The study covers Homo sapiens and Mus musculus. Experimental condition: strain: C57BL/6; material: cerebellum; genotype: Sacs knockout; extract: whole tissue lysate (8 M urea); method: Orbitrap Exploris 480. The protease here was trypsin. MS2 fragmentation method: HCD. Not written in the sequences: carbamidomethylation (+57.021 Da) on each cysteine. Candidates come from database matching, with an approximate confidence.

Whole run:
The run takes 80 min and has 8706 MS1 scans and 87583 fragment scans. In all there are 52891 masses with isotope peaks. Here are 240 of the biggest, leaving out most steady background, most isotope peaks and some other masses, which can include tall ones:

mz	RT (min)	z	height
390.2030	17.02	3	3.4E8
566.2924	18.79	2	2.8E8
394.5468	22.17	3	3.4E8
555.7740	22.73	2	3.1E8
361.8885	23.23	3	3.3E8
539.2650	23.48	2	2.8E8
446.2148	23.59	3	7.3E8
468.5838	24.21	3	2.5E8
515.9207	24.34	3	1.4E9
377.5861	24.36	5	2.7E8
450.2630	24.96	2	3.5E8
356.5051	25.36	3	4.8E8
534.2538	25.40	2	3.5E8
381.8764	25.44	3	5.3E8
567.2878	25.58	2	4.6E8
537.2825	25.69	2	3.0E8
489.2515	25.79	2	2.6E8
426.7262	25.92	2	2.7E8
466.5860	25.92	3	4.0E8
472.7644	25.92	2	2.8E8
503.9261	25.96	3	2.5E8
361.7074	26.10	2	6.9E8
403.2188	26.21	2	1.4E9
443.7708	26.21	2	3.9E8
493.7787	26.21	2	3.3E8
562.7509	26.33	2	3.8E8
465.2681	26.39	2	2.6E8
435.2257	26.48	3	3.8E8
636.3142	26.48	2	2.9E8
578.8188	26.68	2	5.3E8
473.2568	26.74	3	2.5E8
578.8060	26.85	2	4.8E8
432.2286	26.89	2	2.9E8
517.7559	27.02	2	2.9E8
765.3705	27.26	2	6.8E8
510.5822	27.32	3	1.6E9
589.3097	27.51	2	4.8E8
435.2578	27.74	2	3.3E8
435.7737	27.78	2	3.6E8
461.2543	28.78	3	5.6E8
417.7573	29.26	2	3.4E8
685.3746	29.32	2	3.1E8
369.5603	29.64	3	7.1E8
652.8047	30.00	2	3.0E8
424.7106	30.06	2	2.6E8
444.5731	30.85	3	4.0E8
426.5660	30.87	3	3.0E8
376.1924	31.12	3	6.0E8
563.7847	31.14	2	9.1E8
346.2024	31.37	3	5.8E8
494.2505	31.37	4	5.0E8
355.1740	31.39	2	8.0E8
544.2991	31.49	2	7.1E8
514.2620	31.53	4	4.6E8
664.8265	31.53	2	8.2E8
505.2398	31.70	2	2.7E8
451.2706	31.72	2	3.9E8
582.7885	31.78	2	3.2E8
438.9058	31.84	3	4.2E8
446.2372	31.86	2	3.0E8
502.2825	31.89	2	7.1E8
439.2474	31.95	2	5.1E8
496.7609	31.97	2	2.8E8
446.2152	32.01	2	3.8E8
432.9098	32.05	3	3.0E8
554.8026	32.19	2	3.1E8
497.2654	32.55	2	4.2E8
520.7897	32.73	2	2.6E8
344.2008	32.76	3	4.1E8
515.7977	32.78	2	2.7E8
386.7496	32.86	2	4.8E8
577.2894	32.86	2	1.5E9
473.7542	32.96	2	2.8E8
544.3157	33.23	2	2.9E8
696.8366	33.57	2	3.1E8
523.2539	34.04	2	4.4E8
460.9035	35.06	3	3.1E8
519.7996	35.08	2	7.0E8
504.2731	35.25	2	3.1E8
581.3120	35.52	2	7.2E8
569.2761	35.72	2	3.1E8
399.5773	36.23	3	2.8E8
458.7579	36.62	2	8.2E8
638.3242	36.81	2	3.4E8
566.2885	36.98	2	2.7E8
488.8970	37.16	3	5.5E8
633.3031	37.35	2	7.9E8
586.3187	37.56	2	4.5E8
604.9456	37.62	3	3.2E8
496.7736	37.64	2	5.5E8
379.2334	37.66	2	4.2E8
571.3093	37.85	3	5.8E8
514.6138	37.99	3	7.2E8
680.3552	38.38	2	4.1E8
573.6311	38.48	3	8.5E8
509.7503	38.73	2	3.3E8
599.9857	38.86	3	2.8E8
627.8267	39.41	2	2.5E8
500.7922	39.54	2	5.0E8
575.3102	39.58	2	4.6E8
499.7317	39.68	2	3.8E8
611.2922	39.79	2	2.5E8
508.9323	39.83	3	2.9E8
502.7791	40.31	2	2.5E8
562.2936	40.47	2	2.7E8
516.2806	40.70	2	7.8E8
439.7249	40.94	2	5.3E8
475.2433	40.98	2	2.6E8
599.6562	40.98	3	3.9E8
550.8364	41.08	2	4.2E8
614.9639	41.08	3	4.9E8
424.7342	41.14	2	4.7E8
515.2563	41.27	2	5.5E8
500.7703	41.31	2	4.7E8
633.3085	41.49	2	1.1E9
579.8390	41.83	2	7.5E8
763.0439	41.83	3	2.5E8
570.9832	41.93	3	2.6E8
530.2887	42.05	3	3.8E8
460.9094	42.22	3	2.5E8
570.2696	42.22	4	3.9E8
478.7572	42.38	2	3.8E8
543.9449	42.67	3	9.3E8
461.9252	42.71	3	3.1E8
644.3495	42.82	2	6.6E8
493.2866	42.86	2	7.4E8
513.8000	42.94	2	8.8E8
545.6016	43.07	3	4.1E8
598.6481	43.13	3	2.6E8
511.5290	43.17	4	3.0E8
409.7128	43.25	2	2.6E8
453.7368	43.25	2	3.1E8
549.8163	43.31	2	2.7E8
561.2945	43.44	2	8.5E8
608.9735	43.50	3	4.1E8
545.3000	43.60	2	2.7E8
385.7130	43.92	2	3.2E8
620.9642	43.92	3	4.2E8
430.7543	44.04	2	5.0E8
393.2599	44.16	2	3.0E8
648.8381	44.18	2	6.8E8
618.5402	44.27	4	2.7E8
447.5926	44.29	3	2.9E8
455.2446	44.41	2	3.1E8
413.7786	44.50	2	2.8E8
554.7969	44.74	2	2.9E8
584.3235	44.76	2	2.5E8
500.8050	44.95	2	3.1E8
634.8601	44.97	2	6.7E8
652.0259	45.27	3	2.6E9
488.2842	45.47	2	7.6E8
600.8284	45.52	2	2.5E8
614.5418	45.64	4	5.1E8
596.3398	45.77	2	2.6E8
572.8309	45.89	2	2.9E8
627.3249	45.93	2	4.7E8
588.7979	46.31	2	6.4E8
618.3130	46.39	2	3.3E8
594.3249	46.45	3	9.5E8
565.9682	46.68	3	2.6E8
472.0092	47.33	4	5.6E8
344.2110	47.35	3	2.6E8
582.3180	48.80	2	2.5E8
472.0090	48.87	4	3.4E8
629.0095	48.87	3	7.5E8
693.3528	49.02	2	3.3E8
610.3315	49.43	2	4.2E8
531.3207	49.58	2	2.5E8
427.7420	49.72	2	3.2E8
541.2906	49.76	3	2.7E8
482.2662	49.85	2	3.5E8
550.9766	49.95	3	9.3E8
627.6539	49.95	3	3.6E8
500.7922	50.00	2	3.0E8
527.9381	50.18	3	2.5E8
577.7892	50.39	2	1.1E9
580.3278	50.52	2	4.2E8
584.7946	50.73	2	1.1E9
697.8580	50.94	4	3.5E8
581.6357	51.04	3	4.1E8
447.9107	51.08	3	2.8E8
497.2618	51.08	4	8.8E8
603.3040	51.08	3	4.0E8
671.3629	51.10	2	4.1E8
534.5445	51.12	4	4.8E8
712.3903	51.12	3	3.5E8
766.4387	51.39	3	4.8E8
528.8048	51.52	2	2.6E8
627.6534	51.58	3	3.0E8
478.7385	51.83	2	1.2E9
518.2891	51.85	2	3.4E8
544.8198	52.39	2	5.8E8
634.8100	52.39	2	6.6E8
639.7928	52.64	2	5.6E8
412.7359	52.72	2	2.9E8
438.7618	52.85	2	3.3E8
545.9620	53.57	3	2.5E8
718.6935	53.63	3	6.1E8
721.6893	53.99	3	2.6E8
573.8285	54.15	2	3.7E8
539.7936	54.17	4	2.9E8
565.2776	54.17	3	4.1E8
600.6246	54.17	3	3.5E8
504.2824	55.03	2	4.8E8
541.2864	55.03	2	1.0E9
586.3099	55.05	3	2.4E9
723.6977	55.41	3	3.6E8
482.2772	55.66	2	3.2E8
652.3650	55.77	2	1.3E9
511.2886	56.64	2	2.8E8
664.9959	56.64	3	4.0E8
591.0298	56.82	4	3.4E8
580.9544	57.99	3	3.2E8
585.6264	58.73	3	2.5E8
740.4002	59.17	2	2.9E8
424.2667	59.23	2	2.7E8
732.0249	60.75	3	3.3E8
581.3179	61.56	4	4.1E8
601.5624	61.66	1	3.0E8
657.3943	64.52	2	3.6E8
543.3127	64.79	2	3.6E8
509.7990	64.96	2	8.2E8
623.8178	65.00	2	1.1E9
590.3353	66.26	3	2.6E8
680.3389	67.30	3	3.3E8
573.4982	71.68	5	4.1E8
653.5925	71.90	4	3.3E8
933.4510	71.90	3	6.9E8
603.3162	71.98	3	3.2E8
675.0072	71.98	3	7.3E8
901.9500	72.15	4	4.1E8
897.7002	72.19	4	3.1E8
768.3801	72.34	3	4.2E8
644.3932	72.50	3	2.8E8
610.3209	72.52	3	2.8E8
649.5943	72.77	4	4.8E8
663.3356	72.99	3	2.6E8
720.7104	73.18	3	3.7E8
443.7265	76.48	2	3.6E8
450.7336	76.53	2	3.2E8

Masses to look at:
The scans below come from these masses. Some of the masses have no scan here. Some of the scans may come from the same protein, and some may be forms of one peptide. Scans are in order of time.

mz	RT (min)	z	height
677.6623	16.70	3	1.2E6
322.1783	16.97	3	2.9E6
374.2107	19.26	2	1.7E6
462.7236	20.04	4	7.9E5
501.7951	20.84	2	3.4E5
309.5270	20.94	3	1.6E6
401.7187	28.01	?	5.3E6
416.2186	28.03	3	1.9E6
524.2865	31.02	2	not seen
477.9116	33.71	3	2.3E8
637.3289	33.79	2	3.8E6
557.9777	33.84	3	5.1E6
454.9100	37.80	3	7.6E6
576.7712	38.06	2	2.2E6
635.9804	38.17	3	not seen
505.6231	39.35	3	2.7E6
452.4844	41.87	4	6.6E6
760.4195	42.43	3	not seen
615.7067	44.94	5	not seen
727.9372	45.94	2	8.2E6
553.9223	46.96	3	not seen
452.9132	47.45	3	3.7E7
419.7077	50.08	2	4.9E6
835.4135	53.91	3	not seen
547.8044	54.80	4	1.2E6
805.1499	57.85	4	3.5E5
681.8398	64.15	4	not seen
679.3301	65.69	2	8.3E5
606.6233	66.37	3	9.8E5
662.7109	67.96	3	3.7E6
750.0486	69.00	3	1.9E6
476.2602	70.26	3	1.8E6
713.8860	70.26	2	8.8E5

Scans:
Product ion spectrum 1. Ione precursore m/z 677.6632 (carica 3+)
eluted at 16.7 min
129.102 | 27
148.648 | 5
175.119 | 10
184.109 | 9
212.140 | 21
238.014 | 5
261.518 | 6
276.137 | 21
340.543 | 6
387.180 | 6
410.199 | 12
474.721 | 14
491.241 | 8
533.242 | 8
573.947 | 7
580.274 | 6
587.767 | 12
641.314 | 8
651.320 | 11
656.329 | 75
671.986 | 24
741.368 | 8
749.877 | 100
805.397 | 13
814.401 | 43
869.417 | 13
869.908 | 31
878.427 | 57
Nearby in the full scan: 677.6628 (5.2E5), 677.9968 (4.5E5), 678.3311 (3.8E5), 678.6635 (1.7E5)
Peptide matches:
  M[+15.9949]KQEPVKPEEGRDMANR (firm)
Fragment ions:
* 175.119 = y1
* 212.140 = b2-CH4SO
* 276.137 = b2
* 410.199 = y7++
* 474.721 = y8++
* 491.241 = y4
* 533.242 = b4
* 587.767 = y10++
* 656.329 = precursor-CH4SO+++
* 671.986 = precursor-NH3+++
* 741.368 = y13-NH3++
* 749.877 = y13++
* 805.397 = y14-H2O++
* 814.401 = y14++
* 869.417 = y15-H2O++
* 869.908 = y15-NH3++
* 878.427 = y15++

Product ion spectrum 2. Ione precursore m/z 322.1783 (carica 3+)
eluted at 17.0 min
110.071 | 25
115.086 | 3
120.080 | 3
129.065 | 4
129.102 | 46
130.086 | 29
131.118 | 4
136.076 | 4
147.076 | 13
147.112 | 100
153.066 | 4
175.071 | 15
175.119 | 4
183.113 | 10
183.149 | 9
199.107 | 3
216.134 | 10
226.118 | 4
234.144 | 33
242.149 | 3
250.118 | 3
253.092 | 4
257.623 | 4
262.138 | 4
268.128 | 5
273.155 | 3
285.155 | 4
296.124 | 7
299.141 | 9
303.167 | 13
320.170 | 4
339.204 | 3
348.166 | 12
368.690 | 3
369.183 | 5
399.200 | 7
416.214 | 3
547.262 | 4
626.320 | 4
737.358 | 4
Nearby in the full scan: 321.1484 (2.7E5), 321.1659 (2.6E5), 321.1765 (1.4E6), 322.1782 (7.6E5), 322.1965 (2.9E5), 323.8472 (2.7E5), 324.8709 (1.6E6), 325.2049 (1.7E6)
Peptide matches:
  PLQNLHDK (good)
Fragment ions:
* 110.071 = immonium H
* 129.102 = y1-H2O
* 130.086 = y1-NH3
* 147.112 = y1
* 183.149 = a2
* 242.149 = LQ internal
* 253.092 = HD internal
* 262.138 = y2
* 339.204 = b3
* 368.690 = y6-H2O++
* 369.183 = y6-NH3++
* 399.200 = y3
* 626.320 = y5
* 737.358 = y6-NH3

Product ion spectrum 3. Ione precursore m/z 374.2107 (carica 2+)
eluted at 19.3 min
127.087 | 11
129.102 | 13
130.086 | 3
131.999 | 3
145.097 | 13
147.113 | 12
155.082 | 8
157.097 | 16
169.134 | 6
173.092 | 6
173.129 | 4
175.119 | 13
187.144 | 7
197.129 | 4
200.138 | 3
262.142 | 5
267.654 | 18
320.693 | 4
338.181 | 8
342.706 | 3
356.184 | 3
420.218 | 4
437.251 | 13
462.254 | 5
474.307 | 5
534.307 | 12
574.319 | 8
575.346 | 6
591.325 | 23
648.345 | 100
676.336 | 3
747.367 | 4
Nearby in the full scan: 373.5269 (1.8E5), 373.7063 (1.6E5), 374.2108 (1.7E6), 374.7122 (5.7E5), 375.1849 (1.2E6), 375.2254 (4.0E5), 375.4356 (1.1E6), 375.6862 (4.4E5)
Peptide matches:
  VGGPVYR (firm)
Fragment ions:
* 127.087 = GP-CO internal
* 129.102 = a2
* 155.082 = GP internal
* 157.097 = b2
* 169.134 = PV-CO internal
* 175.119 = y1
* 197.129 = PV internal
* 267.654 = y4++
* 338.181 = y2
* 437.251 = y3
* 534.307 = y4
* 591.325 = y5
* 648.345 = y6

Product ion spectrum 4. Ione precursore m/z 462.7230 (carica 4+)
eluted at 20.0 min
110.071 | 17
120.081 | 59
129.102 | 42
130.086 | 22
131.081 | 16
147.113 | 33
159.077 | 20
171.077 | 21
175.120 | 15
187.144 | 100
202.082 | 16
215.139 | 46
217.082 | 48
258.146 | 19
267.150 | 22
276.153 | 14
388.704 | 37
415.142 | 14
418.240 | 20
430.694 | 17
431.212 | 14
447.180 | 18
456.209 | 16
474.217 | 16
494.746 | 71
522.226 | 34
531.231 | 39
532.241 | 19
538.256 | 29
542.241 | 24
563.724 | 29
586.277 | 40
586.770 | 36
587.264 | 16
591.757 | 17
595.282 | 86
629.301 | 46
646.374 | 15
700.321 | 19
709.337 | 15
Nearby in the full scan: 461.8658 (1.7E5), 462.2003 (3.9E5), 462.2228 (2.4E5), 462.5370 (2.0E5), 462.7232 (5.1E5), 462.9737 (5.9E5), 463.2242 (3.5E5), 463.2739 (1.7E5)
Peptide matches:
  TLTDEVNSPDSDRRDK (firm)
Fragment ions:
* 129.102 = y1-H2O
* 130.086 = y1-NH3
* 147.113 = y1
* 187.144 = a2
* 202.082 = NS internal
* 215.139 = b2
* 217.082 = TD internal
* 388.704 = y6++
* 418.240 = y3
* 431.212 = b4
* 494.746 = y8++
* 538.256 = y9++
* 542.241 = b5-H2O
* 586.277 = y10-H2O++
* 586.770 = y10-NH3++
* 595.282 = y10++
* 709.337 = y12++

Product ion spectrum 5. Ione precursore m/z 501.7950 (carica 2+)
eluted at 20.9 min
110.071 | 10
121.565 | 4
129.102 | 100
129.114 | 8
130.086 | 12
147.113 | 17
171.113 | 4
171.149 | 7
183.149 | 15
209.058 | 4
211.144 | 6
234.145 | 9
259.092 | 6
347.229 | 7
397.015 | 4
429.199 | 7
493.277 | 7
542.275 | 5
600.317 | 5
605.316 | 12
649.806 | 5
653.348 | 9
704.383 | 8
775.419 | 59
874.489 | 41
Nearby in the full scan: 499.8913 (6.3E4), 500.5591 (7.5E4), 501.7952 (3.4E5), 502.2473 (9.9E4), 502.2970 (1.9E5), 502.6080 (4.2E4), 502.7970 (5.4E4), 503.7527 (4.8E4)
Peptide matches:
  KVAVEELSK (firm)
Fragment ions:
* 129.102 = y1-H2O
* 130.086 = y1-NH3
* 147.113 = y1
* 171.113 = VA internal
* 211.144 = b2-NH3
* 234.145 = y2
* 259.092 = EE internal
* 347.229 = y3
* 429.199 = AVEE internal
* 493.277 = precursor-NH3++
* 605.316 = y5
* 704.383 = y6
* 775.419 = y7
* 874.489 = y8

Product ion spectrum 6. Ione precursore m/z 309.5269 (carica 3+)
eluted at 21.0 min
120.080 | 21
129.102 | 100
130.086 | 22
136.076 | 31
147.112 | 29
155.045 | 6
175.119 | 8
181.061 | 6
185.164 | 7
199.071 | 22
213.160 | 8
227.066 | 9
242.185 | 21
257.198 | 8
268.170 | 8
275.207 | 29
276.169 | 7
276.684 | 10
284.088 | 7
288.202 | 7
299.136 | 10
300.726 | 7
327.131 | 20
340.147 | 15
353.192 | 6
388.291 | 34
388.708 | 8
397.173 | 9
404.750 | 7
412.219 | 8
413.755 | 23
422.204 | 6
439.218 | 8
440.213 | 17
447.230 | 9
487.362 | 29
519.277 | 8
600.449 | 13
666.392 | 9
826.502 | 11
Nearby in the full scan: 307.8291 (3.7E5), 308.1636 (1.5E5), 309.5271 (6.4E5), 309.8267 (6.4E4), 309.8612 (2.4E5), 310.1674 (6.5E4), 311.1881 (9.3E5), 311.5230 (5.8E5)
Peptide matches:
  [-17.0265]-QSLQVLKK (good)
  [-17.0265]-QSQLVLKK (speculative)
Fragment ions (first sequence):
* 129.102 = y1-H2O
* 130.086 = y1-NH3
* 147.112 = y1
* 181.061 = b2-H2O
* 199.071 = b2
* 257.198 = y2-H2O
* 275.207 = y2
* 388.291 = y3
* 412.219 = a4
* 422.204 = b4-H2O
* 440.213 = b4
* 487.362 = y4

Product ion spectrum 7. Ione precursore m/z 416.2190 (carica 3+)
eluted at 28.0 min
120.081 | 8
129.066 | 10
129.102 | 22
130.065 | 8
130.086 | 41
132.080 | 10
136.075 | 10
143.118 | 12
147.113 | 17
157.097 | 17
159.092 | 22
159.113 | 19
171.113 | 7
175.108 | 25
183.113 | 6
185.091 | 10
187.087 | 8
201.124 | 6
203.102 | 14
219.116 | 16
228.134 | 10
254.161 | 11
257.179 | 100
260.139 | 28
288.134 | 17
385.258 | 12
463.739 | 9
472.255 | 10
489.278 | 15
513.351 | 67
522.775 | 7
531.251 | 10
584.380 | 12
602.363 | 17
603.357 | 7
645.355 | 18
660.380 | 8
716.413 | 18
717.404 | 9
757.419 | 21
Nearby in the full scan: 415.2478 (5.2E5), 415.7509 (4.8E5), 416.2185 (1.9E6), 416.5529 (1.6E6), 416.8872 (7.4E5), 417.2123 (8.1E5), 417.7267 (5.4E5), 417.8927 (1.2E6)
Peptide matches:
  TTTWEDPRLK (firm)
Fragment ions:
* 129.102 = y1-H2O
* 130.086 = y1-NH3
* 147.113 = y1
* 159.092 = immonium W
* 175.108 = a2
* 185.091 = b2-H2O
* 203.102 = b2
* 254.161 = PR internal
* 257.179 = y4++
* 260.139 = TW-CO internal
* 288.134 = TW internal
* 463.739 = y7-NH3++
* 472.255 = y7++
* 513.351 = y4
* 522.775 = y8++
* 757.419 = y6

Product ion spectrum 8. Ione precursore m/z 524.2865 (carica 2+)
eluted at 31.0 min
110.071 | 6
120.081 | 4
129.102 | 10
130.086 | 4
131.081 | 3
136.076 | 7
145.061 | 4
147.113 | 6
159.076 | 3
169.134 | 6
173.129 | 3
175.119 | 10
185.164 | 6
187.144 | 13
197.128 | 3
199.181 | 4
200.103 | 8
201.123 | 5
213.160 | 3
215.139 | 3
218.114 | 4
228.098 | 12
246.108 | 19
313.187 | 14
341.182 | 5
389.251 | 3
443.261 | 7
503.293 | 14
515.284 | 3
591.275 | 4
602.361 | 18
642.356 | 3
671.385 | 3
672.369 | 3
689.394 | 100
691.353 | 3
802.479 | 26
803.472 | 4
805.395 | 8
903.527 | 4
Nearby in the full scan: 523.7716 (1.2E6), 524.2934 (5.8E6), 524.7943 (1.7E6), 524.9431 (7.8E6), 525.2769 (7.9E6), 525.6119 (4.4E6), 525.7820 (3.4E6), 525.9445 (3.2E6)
Peptide matches:
  SGTIESGGVLK (good)
Fragment ions:
* 129.102 = y1-H2O
* 130.086 = y1-NH3
* 131.081 = GT-CO internal
* 145.061 = b2
* 147.113 = y1
* 159.076 = GT internal
* 185.164 = VL-CO internal
* 187.144 = TI-CO internal
* 197.128 = TI-H2O internal
* 213.160 = VL internal
* 215.139 = TI internal
* 218.114 = a3
* 228.098 = b3-H2O
* 246.108 = b3
* 341.182 = b4-H2O
* 443.261 = y9-H2O++
* 515.284 = precursor-H2O++
* 671.385 = y7-H2O
* 672.369 = y7-NH3
* 689.394 = y7
* 802.479 = y8
* 903.527 = y9

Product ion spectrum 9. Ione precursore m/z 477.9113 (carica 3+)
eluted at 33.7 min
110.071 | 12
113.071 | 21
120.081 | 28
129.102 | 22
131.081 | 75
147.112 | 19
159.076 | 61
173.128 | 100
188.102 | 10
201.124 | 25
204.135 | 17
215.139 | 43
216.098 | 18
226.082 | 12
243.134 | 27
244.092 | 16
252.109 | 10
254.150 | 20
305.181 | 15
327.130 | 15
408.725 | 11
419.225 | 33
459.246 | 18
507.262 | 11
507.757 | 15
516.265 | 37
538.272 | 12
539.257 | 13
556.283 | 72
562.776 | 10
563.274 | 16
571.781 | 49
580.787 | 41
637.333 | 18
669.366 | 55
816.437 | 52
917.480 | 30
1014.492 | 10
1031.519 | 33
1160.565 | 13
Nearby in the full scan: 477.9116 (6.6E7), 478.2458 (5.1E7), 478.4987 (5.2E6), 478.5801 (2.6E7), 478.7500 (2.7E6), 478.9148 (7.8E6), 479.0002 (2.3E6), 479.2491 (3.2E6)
Peptide matches:
  ASLENTFIHNTGK (firm)
Fragment ions:
* 110.071 = immonium H
* 120.081 = immonium F
* 129.102 = y1-H2O
* 131.081 = a2
* 147.112 = y1
* 159.076 = b2
* 173.128 = SL-CO internal
* 188.102 = NT-CO internal
* 201.124 = SL internal
* 204.135 = y2
* 215.139 = LE-CO internal
* 216.098 = NT internal
* 226.082 = EN-H2O internal
* 243.134 = LE internal
* 244.092 = EN internal
* 252.109 = HN internal
* 254.150 = b3-H2O
* 305.181 = y3
* 408.725 = y7++
* 419.225 = y4
* 459.246 = y8++
* 507.262 = b9++
* 507.757 = y9-NH3++
* 516.265 = y9++
* 538.272 = y5-H2O
* 539.257 = y5-NH3
* 556.283 = y5
* 571.781 = y10-H2O++
* 580.787 = y10++
* 637.333 = y11++
* 669.366 = y6
* 816.437 = y7
* 917.480 = y8
* 1014.492 = y9-NH3
* 1031.519 = y9
* 1160.565 = y10

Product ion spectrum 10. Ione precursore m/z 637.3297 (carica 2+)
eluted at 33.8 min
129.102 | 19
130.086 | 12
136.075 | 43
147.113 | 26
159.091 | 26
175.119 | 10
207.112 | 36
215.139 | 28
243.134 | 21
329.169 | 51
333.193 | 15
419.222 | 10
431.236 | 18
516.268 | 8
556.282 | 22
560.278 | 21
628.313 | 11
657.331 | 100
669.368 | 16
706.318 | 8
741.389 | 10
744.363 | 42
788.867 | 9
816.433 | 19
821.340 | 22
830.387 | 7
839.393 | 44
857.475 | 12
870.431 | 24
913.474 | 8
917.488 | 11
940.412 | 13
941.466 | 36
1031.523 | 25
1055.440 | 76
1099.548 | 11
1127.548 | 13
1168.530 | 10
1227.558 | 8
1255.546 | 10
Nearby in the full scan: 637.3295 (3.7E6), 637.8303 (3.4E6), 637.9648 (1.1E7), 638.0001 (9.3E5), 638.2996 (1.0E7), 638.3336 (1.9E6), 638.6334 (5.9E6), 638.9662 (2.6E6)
Compared with scan 9, the neutral mass is about 158.07 Da lighter. Shared peaks include scan 9's y1, y4, y5, y6, y7, y8, y9 and y9++.
Peptide matches:
  LENTFIHNTGK (firm)
Fragment ions:
* 129.102 = y1-H2O
* 130.086 = y1-NH3
* 147.113 = y1
* 215.139 = a2
* 243.134 = b2
* 419.222 = y4
* 516.268 = y9++
* 556.282 = y5
* 669.368 = y6
* 816.433 = y7
* 917.488 = y8
* 1031.523 = y9
* 1099.548 = a10
* 1127.548 = b10

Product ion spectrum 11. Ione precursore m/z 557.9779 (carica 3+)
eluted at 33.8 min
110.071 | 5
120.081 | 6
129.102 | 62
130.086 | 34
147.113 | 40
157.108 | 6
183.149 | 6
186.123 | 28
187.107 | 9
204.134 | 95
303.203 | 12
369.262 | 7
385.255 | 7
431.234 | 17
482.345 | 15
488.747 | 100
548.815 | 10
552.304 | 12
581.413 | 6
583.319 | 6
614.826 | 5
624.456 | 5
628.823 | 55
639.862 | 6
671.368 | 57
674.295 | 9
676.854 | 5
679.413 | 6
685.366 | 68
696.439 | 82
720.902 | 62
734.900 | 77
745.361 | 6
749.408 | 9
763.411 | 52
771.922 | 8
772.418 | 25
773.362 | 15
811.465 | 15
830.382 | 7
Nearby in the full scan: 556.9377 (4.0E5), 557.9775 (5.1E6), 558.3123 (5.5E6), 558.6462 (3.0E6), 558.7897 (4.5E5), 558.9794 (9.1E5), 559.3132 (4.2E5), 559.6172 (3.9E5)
Peptide matches:
  RIVLVDDRECLVGK (firm)
Fragment ions:
* 129.102 = y1-H2O
* 130.086 = y1-NH3
* 147.113 = y1
* 186.123 = y2-H2O
* 187.107 = y2-NH3
* 204.134 = y2
* 303.203 = y3
* 369.262 = b3
* 431.234 = y7++
* 482.345 = b4
* 488.747 = y8++
* 552.304 = precursor-NH3+++
* 581.413 = b5
* 628.823 = b10++
* 676.854 = b11-NH3++
* 679.413 = b6-NH3
* 685.366 = b11++
* 696.439 = b6
* 734.900 = b12++
* 749.408 = y13-H2O++
* 763.411 = b13++
* 811.465 = b7

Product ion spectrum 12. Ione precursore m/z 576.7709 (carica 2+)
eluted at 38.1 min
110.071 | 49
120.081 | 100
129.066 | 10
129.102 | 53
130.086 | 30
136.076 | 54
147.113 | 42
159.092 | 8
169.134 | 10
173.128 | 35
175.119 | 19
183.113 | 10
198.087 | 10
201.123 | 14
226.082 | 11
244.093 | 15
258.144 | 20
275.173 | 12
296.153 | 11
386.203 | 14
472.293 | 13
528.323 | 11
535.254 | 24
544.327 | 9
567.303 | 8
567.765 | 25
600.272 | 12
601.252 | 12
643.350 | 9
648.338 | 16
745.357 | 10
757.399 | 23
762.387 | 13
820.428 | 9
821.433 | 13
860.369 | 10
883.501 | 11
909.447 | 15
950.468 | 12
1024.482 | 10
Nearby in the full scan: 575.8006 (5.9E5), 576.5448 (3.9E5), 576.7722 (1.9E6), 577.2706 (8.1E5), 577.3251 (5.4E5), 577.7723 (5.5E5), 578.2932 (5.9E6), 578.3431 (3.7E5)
Peptide matches:
  QDFNLMEQK (firm)
Fragment ions:
* 120.081 = immonium F
* 129.102 = y1-H2O
* 130.086 = y1-NH3
* 147.113 = y1
* 226.082 = b2-H2O
* 244.093 = b2
* 258.144 = y2-NH3
* 275.173 = y2
* 386.203 = y3-H2O
* 535.254 = y4
* 567.765 = precursor-H2O++
* 600.272 = b5-H2O
* 648.338 = y5
* 745.357 = y6-NH3
* 762.387 = y6
* 860.369 = b7-H2O
* 909.447 = y7
* 1024.482 = y8

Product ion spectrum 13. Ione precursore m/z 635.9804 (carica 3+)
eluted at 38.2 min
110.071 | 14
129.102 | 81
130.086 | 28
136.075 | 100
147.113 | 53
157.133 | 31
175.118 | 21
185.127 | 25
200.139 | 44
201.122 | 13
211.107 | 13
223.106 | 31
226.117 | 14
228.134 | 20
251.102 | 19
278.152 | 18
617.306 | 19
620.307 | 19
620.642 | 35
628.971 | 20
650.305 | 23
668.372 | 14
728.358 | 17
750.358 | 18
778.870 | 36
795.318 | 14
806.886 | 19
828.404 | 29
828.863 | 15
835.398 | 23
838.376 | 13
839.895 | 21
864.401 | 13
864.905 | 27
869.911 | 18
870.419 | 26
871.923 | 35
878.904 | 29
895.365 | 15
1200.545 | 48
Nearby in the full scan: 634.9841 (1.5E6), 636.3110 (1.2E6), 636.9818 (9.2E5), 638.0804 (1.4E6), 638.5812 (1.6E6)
Peptide matches:
  YSVGSLVDSQSDYRTTK (good)
Fragment ions:
* 129.102 = y1-H2O
* 130.086 = y1-NH3
* 136.075 = immonium Y
* 147.113 = y1
* 201.122 = SL internal
* 223.106 = a2
* 251.102 = b2
* 650.305 = y11++
* 668.372 = y5
* 750.358 = y13++
* 778.870 = y14++
* 828.404 = y15++
* 870.419 = y7
* 871.923 = y16++
* 1200.545 = y10

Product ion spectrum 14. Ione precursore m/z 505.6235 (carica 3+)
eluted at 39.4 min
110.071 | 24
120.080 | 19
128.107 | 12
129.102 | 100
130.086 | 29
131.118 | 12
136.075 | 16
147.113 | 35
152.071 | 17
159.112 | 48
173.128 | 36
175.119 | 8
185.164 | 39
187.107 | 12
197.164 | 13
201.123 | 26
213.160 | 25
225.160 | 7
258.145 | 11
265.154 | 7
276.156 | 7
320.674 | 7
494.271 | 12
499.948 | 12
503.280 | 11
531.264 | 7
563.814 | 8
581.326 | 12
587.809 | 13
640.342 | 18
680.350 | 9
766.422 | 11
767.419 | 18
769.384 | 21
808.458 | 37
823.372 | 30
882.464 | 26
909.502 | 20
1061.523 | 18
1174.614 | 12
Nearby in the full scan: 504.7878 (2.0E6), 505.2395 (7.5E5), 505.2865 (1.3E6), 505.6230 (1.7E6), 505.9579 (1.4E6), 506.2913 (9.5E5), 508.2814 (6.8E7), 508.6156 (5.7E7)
Peptide matches: unknown

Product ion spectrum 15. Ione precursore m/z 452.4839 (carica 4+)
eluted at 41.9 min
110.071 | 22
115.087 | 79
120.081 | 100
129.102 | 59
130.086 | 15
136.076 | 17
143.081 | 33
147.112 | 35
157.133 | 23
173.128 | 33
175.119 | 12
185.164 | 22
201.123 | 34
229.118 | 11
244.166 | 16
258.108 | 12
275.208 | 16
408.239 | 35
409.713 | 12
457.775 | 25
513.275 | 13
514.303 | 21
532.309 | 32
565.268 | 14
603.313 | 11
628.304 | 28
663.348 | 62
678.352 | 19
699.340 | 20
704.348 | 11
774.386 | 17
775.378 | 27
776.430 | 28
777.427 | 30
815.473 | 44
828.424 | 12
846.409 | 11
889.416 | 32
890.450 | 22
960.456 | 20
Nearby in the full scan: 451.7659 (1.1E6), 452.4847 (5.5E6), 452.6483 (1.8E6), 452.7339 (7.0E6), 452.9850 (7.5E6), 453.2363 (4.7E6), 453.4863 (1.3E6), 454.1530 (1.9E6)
Peptide matches:
  AADLRQDFNLMEQKK (firm)
Fragment ions:
* 115.087 = a2
* 120.081 = immonium F
* 129.102 = y1-H2O
* 130.086 = y1-NH3
* 143.081 = b2
* 147.112 = y1
* 258.108 = b3
* 275.208 = y2
* 513.275 = DLRQ internal
* 514.303 = y4-H2O
* 532.309 = y4
* 663.348 = y5
* 776.430 = y6

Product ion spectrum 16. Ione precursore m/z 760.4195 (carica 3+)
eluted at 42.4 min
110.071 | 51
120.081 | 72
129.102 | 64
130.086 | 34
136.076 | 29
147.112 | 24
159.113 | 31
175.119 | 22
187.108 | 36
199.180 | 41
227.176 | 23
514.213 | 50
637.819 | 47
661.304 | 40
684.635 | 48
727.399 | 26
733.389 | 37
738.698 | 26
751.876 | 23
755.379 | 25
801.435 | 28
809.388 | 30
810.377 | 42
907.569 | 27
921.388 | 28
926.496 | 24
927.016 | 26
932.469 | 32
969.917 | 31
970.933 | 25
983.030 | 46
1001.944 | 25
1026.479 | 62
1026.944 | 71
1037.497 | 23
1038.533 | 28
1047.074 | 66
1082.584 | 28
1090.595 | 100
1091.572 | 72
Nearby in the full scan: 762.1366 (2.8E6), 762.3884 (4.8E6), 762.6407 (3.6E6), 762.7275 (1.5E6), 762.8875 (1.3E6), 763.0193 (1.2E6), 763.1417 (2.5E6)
Peptide matches:
  VSGALIRPLPSQQMFDHVRK (good)
Fragment ions:
* 110.071 = immonium H
* 120.081 = immonium F
* 129.102 = y1-H2O
* 130.086 = y1-NH3
* 147.112 = y1
* 159.113 = a2
* 187.108 = b2
* 727.399 = y19+++
* 801.435 = y6
* 907.569 = b9
* 926.496 = y15++
* 932.469 = y7
* 983.030 = y16++
* 1047.074 = y18++
* 1090.595 = y19++

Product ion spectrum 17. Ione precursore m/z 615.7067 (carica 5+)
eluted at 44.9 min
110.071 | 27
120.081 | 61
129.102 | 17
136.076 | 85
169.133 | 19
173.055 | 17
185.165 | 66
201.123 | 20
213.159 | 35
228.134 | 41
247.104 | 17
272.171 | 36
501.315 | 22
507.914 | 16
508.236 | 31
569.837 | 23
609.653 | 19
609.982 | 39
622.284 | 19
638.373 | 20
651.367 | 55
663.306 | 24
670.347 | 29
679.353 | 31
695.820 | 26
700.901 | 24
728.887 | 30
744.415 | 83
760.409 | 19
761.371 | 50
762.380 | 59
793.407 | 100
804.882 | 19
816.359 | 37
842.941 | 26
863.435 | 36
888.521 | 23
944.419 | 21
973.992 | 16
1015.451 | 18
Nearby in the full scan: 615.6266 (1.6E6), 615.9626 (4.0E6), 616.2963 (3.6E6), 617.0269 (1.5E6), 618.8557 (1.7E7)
Peptide matches:
  RFQELQRNPSTVEVFDLAQSNSEHSR (good)
Fragment ions:
* 110.071 = immonium H
* 120.081 = immonium F
* 508.236 = y9++
* 622.284 = y11++
* 670.347 = b11-H2O++
* 679.353 = b11++
* 695.820 = y12++
* 728.887 = b12++
* 793.407 = b13++
* 816.359 = y7
* 842.941 = b14++
* 944.419 = y8
* 973.992 = b16++
* 1015.451 = y9

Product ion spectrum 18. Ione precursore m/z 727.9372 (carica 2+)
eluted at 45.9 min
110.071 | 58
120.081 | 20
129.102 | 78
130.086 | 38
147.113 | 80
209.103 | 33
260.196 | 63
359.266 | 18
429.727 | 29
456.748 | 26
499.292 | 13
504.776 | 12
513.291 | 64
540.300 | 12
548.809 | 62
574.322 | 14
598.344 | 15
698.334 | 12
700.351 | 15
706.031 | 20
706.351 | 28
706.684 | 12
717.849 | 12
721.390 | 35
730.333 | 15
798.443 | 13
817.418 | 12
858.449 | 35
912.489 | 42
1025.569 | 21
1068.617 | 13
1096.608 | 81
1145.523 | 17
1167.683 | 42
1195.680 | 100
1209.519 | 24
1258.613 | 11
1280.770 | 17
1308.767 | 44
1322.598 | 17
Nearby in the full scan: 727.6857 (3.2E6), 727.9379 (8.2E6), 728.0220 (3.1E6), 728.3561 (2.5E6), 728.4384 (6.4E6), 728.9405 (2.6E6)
Peptide matches:
  GSSLRTPVNLAVLK (good)
Fragment ions:
* 129.102 = y1-H2O
* 130.086 = y1-NH3
* 147.113 = y1
* 260.196 = y2
* 359.266 = y3
* 456.748 = b9++
* 504.776 = b10-NH3++
* 513.291 = b10++
* 540.300 = b11-NH3++
* 548.809 = b11++
* 598.344 = b12++
* 798.443 = b8
* 912.489 = b9
* 1025.569 = b10
* 1068.617 = a11
* 1096.608 = b11
* 1167.683 = a12
* 1195.680 = b12
* 1280.770 = a13
* 1308.767 = b13
Probable second peptide in the scan: TYRGM[+15.9949]TPGEAEIHFLENAK, charge 3, m/z 727.35; its peaks: y5 574.322, y6 721.390, y7 858.449, b11 1209.519, b12 1322.598

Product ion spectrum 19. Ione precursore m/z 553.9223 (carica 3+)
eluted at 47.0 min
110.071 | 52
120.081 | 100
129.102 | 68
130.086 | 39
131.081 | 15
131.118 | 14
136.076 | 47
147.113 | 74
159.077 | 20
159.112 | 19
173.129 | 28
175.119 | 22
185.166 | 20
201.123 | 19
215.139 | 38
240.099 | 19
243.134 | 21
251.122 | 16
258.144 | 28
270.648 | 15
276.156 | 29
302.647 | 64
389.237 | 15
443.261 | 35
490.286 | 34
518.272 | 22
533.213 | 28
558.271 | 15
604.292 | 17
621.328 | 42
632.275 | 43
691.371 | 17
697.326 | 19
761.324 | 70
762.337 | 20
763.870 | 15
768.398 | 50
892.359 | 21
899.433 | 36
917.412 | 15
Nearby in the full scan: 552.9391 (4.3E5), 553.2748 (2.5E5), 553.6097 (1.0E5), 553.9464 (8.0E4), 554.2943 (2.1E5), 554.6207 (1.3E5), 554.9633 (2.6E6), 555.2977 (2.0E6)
Peptide matches:
  M[+15.9949]DRNVEMFMTIEK (firm)
Fragment ions:
* 120.081 = immonium F
* 129.102 = y1-H2O
* 130.086 = y1-NH3
* 147.113 = y1
* 215.139 = TI internal
* 243.134 = IE internal
* 258.144 = y2-H2O
* 276.156 = y2
* 389.237 = y3
* 490.286 = y4
* 533.213 = b4
* 604.292 = y5-NH3
* 621.328 = y5
* 632.275 = b5
* 697.326 = b6-CH4SO
* 761.324 = b6
* 768.398 = y6
* 892.359 = b7
* 899.433 = y7

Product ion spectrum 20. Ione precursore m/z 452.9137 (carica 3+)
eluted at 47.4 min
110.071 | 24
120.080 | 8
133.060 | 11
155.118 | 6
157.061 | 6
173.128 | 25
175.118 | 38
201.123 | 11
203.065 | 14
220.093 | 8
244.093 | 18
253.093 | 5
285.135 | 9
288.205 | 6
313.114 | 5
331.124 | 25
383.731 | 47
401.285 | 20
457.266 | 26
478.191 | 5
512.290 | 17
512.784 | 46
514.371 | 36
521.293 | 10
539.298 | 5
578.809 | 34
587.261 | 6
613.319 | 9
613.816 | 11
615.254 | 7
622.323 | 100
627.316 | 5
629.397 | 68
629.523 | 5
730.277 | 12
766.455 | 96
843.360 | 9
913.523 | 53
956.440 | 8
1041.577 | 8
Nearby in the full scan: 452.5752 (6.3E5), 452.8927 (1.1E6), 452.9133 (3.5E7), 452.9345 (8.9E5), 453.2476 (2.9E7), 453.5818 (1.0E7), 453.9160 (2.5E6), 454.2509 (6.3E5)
Peptide matches:
  LSDQFHDILIR (firm)
Fragment ions:
* 110.071 = immonium H
* 120.080 = immonium F
* 173.128 = a2
* 175.118 = y1
* 201.123 = b2
* 203.065 = SD internal
* 244.093 = DQ internal
* 253.093 = HD internal
* 285.135 = FH internal
* 288.205 = y2
* 313.114 = SDQ-H2O internal
* 331.124 = SDQ internal
* 383.731 = y6++
* 401.285 = y3
* 457.266 = y7++
* 478.191 = SDQF internal
* 512.290 = y8-H2O++
* 512.784 = y8-NH3++
* 514.371 = y4
* 521.293 = y8++
* 578.809 = y9++
* 613.319 = y10-H2O++
* 613.816 = y10-NH3++
* 622.323 = y10++
* 629.397 = y5
* 766.455 = y6
* 843.360 = b7
* 913.523 = y7
* 956.440 = b8
* 1041.577 = y8

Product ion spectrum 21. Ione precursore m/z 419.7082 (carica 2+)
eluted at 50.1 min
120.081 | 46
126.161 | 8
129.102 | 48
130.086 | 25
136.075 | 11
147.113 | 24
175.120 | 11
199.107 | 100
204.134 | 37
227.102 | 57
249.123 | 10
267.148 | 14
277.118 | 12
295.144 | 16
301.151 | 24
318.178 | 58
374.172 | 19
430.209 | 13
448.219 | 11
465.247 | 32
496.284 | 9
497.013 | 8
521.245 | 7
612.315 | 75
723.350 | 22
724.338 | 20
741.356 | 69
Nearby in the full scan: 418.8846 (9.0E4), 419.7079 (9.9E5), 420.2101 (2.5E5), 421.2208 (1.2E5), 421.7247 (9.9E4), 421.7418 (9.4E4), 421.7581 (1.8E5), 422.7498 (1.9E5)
Peptide matches:
  PEFFNGK (firm)
Fragment ions:
* 120.081 = immonium F
* 129.102 = y1-H2O
* 130.086 = y1-NH3
* 147.113 = y1
* 199.107 = a2
* 204.134 = y2
* 227.102 = b2
* 249.123 = EF-CO internal
* 267.148 = FF-CO internal
* 277.118 = EF internal
* 295.144 = FF internal
* 301.151 = y3-NH3
* 318.178 = y3
* 374.172 = b3
* 448.219 = y4-NH3
* 465.247 = y4
* 521.245 = b4
* 612.315 = y5
* 723.350 = y6-H2O
* 724.338 = y6-NH3
* 741.356 = y6

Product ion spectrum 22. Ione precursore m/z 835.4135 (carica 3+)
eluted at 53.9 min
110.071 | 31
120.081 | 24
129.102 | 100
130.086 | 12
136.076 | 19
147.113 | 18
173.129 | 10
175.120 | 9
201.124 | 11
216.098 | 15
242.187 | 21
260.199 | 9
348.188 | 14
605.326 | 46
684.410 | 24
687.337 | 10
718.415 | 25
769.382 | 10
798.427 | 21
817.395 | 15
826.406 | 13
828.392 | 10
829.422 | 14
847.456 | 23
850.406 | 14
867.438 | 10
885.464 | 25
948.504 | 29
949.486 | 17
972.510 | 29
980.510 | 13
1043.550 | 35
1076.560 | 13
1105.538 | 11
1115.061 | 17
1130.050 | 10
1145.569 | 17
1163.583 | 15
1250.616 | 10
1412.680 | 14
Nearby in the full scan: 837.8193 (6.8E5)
Peptide matches:
  LAHSLFESIM[+15.9949]STQASSNPNNVLK (good)
Fragment ions:
* 110.071 = immonium H
* 120.081 = immonium F
* 129.102 = y1-H2O
* 130.086 = y1-NH3
* 147.113 = y1
* 242.187 = y2-H2O
* 260.199 = y2
* 684.410 = y6
* 798.427 = b7
* 829.422 = precursor-H2O+++
* 867.438 = b8-H2O
* 885.464 = y8
* 972.510 = y9
* 980.510 = b9-H2O
* 1043.550 = y10
* 1145.569 = b10

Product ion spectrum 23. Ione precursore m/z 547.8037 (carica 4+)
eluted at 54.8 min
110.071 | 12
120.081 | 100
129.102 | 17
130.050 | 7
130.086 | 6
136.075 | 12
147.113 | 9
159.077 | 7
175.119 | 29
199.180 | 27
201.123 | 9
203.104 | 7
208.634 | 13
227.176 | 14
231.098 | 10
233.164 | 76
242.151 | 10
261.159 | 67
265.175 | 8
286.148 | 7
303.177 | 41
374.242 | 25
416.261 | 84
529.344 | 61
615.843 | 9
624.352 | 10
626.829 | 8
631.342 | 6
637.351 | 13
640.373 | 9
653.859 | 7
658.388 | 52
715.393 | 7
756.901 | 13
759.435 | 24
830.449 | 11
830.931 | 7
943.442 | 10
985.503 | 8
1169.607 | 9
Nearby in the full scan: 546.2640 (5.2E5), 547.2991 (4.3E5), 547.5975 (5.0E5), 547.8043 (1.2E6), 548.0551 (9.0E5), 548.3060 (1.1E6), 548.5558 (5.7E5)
Peptide matches:
  FLLINKKEEDQATEILQR (firm)
Fragment ions:
* 120.081 = immonium F
* 175.119 = y1
* 199.180 = LL-CO internal
* 203.104 = TE-CO internal
* 208.634 = y3++
* 227.176 = LL internal
* 231.098 = TE internal
* 233.164 = a2
* 242.151 = LQ internal
* 261.159 = b2
* 265.175 = y4++
* 286.148 = y2-NH3
* 303.177 = y2
* 374.242 = b3
* 416.261 = y3
* 529.344 = y4
* 615.843 = b10++
* 640.373 = y5-H2O
* 658.388 = y5
* 715.393 = b12++
* 756.901 = b13-H2O++
* 759.435 = y6

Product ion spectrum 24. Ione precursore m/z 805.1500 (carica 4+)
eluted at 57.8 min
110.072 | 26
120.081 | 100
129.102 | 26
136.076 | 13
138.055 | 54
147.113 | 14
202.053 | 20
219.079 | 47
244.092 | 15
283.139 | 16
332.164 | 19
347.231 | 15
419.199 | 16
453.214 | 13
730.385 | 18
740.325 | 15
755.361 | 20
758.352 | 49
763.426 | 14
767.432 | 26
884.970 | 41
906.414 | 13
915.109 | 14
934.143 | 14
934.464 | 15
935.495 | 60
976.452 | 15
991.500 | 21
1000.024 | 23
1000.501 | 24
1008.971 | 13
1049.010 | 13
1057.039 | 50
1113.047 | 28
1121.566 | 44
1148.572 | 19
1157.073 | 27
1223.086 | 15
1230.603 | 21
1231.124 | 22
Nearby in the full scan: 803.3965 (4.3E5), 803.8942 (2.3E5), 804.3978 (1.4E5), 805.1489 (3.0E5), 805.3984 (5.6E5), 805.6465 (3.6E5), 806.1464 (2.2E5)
Peptide matches:
  AM[+15.9949]LSGPGQFAENETNEVNFREIPSHVLSK (good)
Fragment ions:
* 110.072 = immonium H
* 120.081 = immonium F
* 129.102 = y1-H2O
* 147.113 = y1
* 219.079 = b2
* 244.092 = EN internal
* 283.139 = PGQ internal
* 332.164 = b3
* 347.231 = y3
* 419.199 = b4
* 740.325 = b8-H2O
* 758.352 = b8
* 763.426 = y13++
* 767.432 = y7
* 884.970 = y15++
* 935.495 = y16++
* 976.452 = b10
* 991.500 = y17-NH3++
* 1000.024 = y17++
* 1000.501 = y27+++
* 1057.039 = y18++
* 1113.047 = y19-NH3++
* 1121.566 = y19++
* 1148.572 = y20-NH3++
* 1157.073 = y20++
* 1230.603 = y21++

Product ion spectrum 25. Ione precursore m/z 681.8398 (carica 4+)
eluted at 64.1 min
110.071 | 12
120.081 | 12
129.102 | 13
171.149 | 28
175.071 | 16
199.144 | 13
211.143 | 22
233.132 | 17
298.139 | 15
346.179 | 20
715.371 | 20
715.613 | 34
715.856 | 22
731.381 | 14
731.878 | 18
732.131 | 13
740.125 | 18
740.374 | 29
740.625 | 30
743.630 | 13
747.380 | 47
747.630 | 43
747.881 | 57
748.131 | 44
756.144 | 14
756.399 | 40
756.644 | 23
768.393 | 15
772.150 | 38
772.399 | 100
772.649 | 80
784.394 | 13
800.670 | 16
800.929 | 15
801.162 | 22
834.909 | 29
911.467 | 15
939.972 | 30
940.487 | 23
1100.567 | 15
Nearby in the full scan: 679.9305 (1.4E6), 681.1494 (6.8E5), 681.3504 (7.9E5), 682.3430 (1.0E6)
Peptide matches:
  VVM[+15.9949]ITGDNPLTACHVAQELHFIDK (good)
Fragment ions:
* 110.071 = immonium H
* 120.081 = immonium F
* 129.102 = y1-H2O
* 171.149 = a2
* 199.144 = b2
* 346.179 = b3
* 784.394 = y13++
* 834.909 = y14++
* 939.972 = y16++
* 1100.567 = y9

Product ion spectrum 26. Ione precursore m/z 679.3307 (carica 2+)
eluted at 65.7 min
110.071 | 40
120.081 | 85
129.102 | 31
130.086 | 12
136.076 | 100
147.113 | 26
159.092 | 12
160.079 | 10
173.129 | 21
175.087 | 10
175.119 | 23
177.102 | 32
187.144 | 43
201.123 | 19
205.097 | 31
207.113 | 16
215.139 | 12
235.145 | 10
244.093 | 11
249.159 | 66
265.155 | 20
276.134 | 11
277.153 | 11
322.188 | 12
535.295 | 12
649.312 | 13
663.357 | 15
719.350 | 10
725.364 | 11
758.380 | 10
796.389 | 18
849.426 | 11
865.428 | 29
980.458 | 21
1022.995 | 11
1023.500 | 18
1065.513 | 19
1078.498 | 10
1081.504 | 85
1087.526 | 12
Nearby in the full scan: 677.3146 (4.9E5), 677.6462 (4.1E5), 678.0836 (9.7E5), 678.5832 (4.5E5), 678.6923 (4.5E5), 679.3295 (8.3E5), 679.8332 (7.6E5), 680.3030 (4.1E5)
Peptide matches:
  YITDW[+15.9949]QNVFR (fair)
Fragment ions:
* 120.081 = immonium F
* 136.076 = immonium Y
* 159.092 = immonium W
* 175.119 = y1
* 187.144 = IT-CO internal
* 215.139 = IT internal
* 249.159 = a2
* 277.153 = b2
* 322.188 = y2
* 535.295 = y4
* 663.357 = y5
* 865.428 = y6
* 980.458 = y7
* 1081.504 = y8

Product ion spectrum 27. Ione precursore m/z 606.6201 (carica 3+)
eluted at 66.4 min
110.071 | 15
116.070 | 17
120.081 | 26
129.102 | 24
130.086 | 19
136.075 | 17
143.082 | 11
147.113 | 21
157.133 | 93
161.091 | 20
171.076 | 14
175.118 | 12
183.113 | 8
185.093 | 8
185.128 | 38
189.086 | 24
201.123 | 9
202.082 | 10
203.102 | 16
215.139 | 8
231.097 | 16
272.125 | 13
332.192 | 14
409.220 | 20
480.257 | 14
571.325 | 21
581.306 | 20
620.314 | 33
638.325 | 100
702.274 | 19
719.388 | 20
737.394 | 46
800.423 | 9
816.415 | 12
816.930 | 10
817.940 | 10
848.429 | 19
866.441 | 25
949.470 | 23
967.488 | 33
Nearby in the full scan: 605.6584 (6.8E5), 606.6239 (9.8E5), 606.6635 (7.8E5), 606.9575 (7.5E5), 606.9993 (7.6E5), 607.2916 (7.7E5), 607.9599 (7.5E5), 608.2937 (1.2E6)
Peptide matches:
  STTTTDMITEVGTAFSR (good)
Fragment ions:
* 120.081 = immonium F
* 161.091 = a2
* 171.076 = b2-H2O
* 175.118 = y1
* 185.093 = TT-H2O internal
* 189.086 = b2
* 203.102 = TT internal
* 215.139 = IT internal
* 231.097 = TE internal
* 272.125 = b3-H2O
* 409.220 = y3
* 480.257 = y4
* 581.306 = y5
* 620.314 = y6-H2O
* 638.325 = y6
* 719.388 = y7-H2O
* 737.394 = y7
* 848.429 = y8-H2O
* 866.441 = y8
* 949.470 = y9-H2O
* 967.488 = y9

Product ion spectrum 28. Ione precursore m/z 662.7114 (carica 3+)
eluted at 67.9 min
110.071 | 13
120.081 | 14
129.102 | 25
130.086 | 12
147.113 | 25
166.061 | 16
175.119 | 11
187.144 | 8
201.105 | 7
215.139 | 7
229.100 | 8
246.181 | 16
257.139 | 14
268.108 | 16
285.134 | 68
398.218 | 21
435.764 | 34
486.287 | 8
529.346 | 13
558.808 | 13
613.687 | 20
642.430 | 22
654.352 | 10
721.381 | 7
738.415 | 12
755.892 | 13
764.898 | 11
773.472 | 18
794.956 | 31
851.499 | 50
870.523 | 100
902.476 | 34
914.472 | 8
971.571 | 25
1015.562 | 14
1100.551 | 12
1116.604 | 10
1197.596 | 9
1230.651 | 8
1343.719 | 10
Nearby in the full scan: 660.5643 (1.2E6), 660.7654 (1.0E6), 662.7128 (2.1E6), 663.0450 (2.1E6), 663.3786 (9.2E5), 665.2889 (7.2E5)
Peptide matches: no confident match

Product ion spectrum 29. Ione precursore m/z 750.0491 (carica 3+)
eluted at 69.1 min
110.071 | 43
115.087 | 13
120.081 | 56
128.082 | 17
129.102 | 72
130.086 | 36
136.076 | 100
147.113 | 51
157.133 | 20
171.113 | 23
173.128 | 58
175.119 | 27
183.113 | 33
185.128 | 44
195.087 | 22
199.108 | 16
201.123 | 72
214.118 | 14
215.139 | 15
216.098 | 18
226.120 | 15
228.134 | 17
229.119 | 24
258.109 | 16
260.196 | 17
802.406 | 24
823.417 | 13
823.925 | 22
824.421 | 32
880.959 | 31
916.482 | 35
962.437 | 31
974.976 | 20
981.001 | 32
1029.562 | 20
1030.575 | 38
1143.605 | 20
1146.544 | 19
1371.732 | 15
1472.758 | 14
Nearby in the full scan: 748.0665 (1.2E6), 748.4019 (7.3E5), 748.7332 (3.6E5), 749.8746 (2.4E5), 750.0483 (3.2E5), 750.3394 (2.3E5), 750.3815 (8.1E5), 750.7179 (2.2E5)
Peptide matches:
  VTVNTNM[+15.9949]TDLNDYLQHILK (good)
Fragment ions:
* 110.071 = immonium H
* 129.102 = y1-H2O
* 130.086 = y1-NH3
* 136.076 = immonium Y
* 147.113 = y1
* 173.128 = a2
* 183.113 = b2-H2O
* 201.123 = b2
* 214.118 = VN internal
* 216.098 = NT internal
* 228.134 = LN internal
* 229.119 = DL internal
* 260.196 = y2
* 974.976 = y16++
* 1029.562 = y8
* 1143.605 = y9
* 1371.732 = y11
* 1472.758 = y12

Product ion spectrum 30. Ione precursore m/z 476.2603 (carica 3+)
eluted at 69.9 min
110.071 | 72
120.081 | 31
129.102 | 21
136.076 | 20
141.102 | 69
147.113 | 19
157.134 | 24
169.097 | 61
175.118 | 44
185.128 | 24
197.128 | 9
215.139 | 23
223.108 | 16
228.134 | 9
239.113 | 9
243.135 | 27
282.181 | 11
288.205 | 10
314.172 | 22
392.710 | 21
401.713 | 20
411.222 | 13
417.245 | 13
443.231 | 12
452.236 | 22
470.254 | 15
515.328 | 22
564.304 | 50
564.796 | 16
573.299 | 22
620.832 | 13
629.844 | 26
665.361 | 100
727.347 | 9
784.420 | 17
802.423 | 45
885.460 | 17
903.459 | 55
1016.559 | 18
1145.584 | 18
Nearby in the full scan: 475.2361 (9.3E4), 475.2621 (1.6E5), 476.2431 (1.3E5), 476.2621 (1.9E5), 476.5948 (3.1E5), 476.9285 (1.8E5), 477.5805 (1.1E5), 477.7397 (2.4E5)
Peptide matches:
  PALEITHTFLER (firm)
Fragment ions:
* 110.071 = immonium H
* 120.081 = immonium F
* 141.102 = a2
* 157.134 = AL-CO internal
* 169.097 = b2
* 175.118 = y1
* 185.128 = AL internal
* 197.128 = IT-H2O internal
* 215.139 = IT internal
* 239.113 = TH internal
* 243.135 = LE internal
* 282.181 = b3
* 314.172 = ALE internal
* 392.710 = y6-H2O++
* 401.713 = y6++
* 411.222 = b4
* 417.245 = y3
* 443.231 = y7-H2O++
* 452.236 = y7++
* 470.254 = precursor-H2O+++
* 564.304 = y4
* 564.796 = y9-NH3++
* 573.299 = y9++
* 620.832 = y10-H2O++
* 629.844 = y10++
* 665.361 = y5
* 784.420 = y6-H2O
* 802.423 = y6
* 885.460 = y7-H2O
* 903.459 = y7
* 1016.559 = y8
* 1145.584 = y9

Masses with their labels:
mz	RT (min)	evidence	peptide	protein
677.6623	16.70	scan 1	M[+15.9949]KQEPVKPEEGRDMANR	Rhoa
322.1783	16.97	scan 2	PLQNLHDK	Sh3gl2
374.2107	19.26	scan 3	VGGPVYR	Pfas
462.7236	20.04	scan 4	TLTDEVNSPDSDRRDK	Smarcc2
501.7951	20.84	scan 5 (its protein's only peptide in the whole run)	KVAVEELSK	Nqo2 (rests on one peptide)
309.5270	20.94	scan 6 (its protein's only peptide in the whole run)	[-17.0265]-QSLQVLKK	HERC6 (rests on one peptide)
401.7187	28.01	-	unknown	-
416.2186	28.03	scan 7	TTTWEDPRLK	Nedd4l (or a close relative)
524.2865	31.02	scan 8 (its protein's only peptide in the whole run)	SGTIESGGVLK	Mga (rests on one peptide)
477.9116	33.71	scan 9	ASLENTFIHNTGK	Ptprz1
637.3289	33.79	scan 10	LENTFIHNTGK	Ptprz1
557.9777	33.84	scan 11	RIVLVDDRECLVGK	Pfas
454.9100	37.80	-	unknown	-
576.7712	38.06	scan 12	QDFNLMEQK	Add2
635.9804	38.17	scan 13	YSVGSLVDSQSDYRTTK	Ppfia2
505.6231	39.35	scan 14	unknown	-
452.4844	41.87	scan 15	AADLRQDFNLMEQKK	Add2
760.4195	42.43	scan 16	VSGALIRPLPSQQMFDHVRK	Tmx3
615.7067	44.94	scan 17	RFQELQRNPSTVEVFDLAQSNSEHSR	Pfas
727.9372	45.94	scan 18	GSSLRTPVNLAVLK	a variant or close relative of Gria2
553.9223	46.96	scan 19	M[+15.9949]DRNVEMFMTIEK	Smarcc2
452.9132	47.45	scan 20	LSDQFHDILIR	Pdcd6
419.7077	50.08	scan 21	PEFFNGK	Smarcc2 (or a close relative)
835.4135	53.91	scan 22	LAHSLFESIM[+15.9949]STQASSNPNNVLK	Pfas
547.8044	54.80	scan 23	FLLINKKEEDQATEILQR	Slc2a3
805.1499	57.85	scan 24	AM[+15.9949]LSGPGQFAENETNEVNFREIPSHVLSK	Eloc
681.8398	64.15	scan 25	VVM[+15.9949]ITGDNPLTACHVAQELHFIDK	Atp13a1
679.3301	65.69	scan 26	YITDW[+15.9949]QNVFR (uncertain)	Pdcd6, if the peptide is right
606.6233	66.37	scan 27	STTTTDMITEVGTAFSR	Naxd
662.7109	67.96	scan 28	unknown	-
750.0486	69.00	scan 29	VTVNTNM[+15.9949]TDLNDYLQHILK	Copb1
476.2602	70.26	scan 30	PALEITHTFLER	Maoa
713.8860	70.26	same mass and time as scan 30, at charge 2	PALEITHTFLER	Maoa

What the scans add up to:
- Scans 3, 11, 17 and 22: 4 peptides of Phosphoribosylformylglycinamidine synthase (Pfas, Q5SUR0). These scans cover residues 206-231, 246-268, 452-458 and 597-610 of its 1337 residues.
- Scans 4, 19 and 21: 3 peptides of SWI/SNF complex subunit SMARCC2 (Smarcc2, Q6PDG5). These scans cover residues 117-129, 276-291 and 447-453 of its 1213 residues. 1 of the peptides could also come from a close relative.
- Scans 9 and 10: 2 peptides of Receptor-type tyrosine-protein phosphatase zeta (Ptprz1, B9EKR1). These scans cover residues 88-100 of its 2312 residues.
- Scans 12 and 15: 2 peptides of Beta-adducin (Add2, Q9QYB8). These scans cover residues 38-52 of its 725 residues.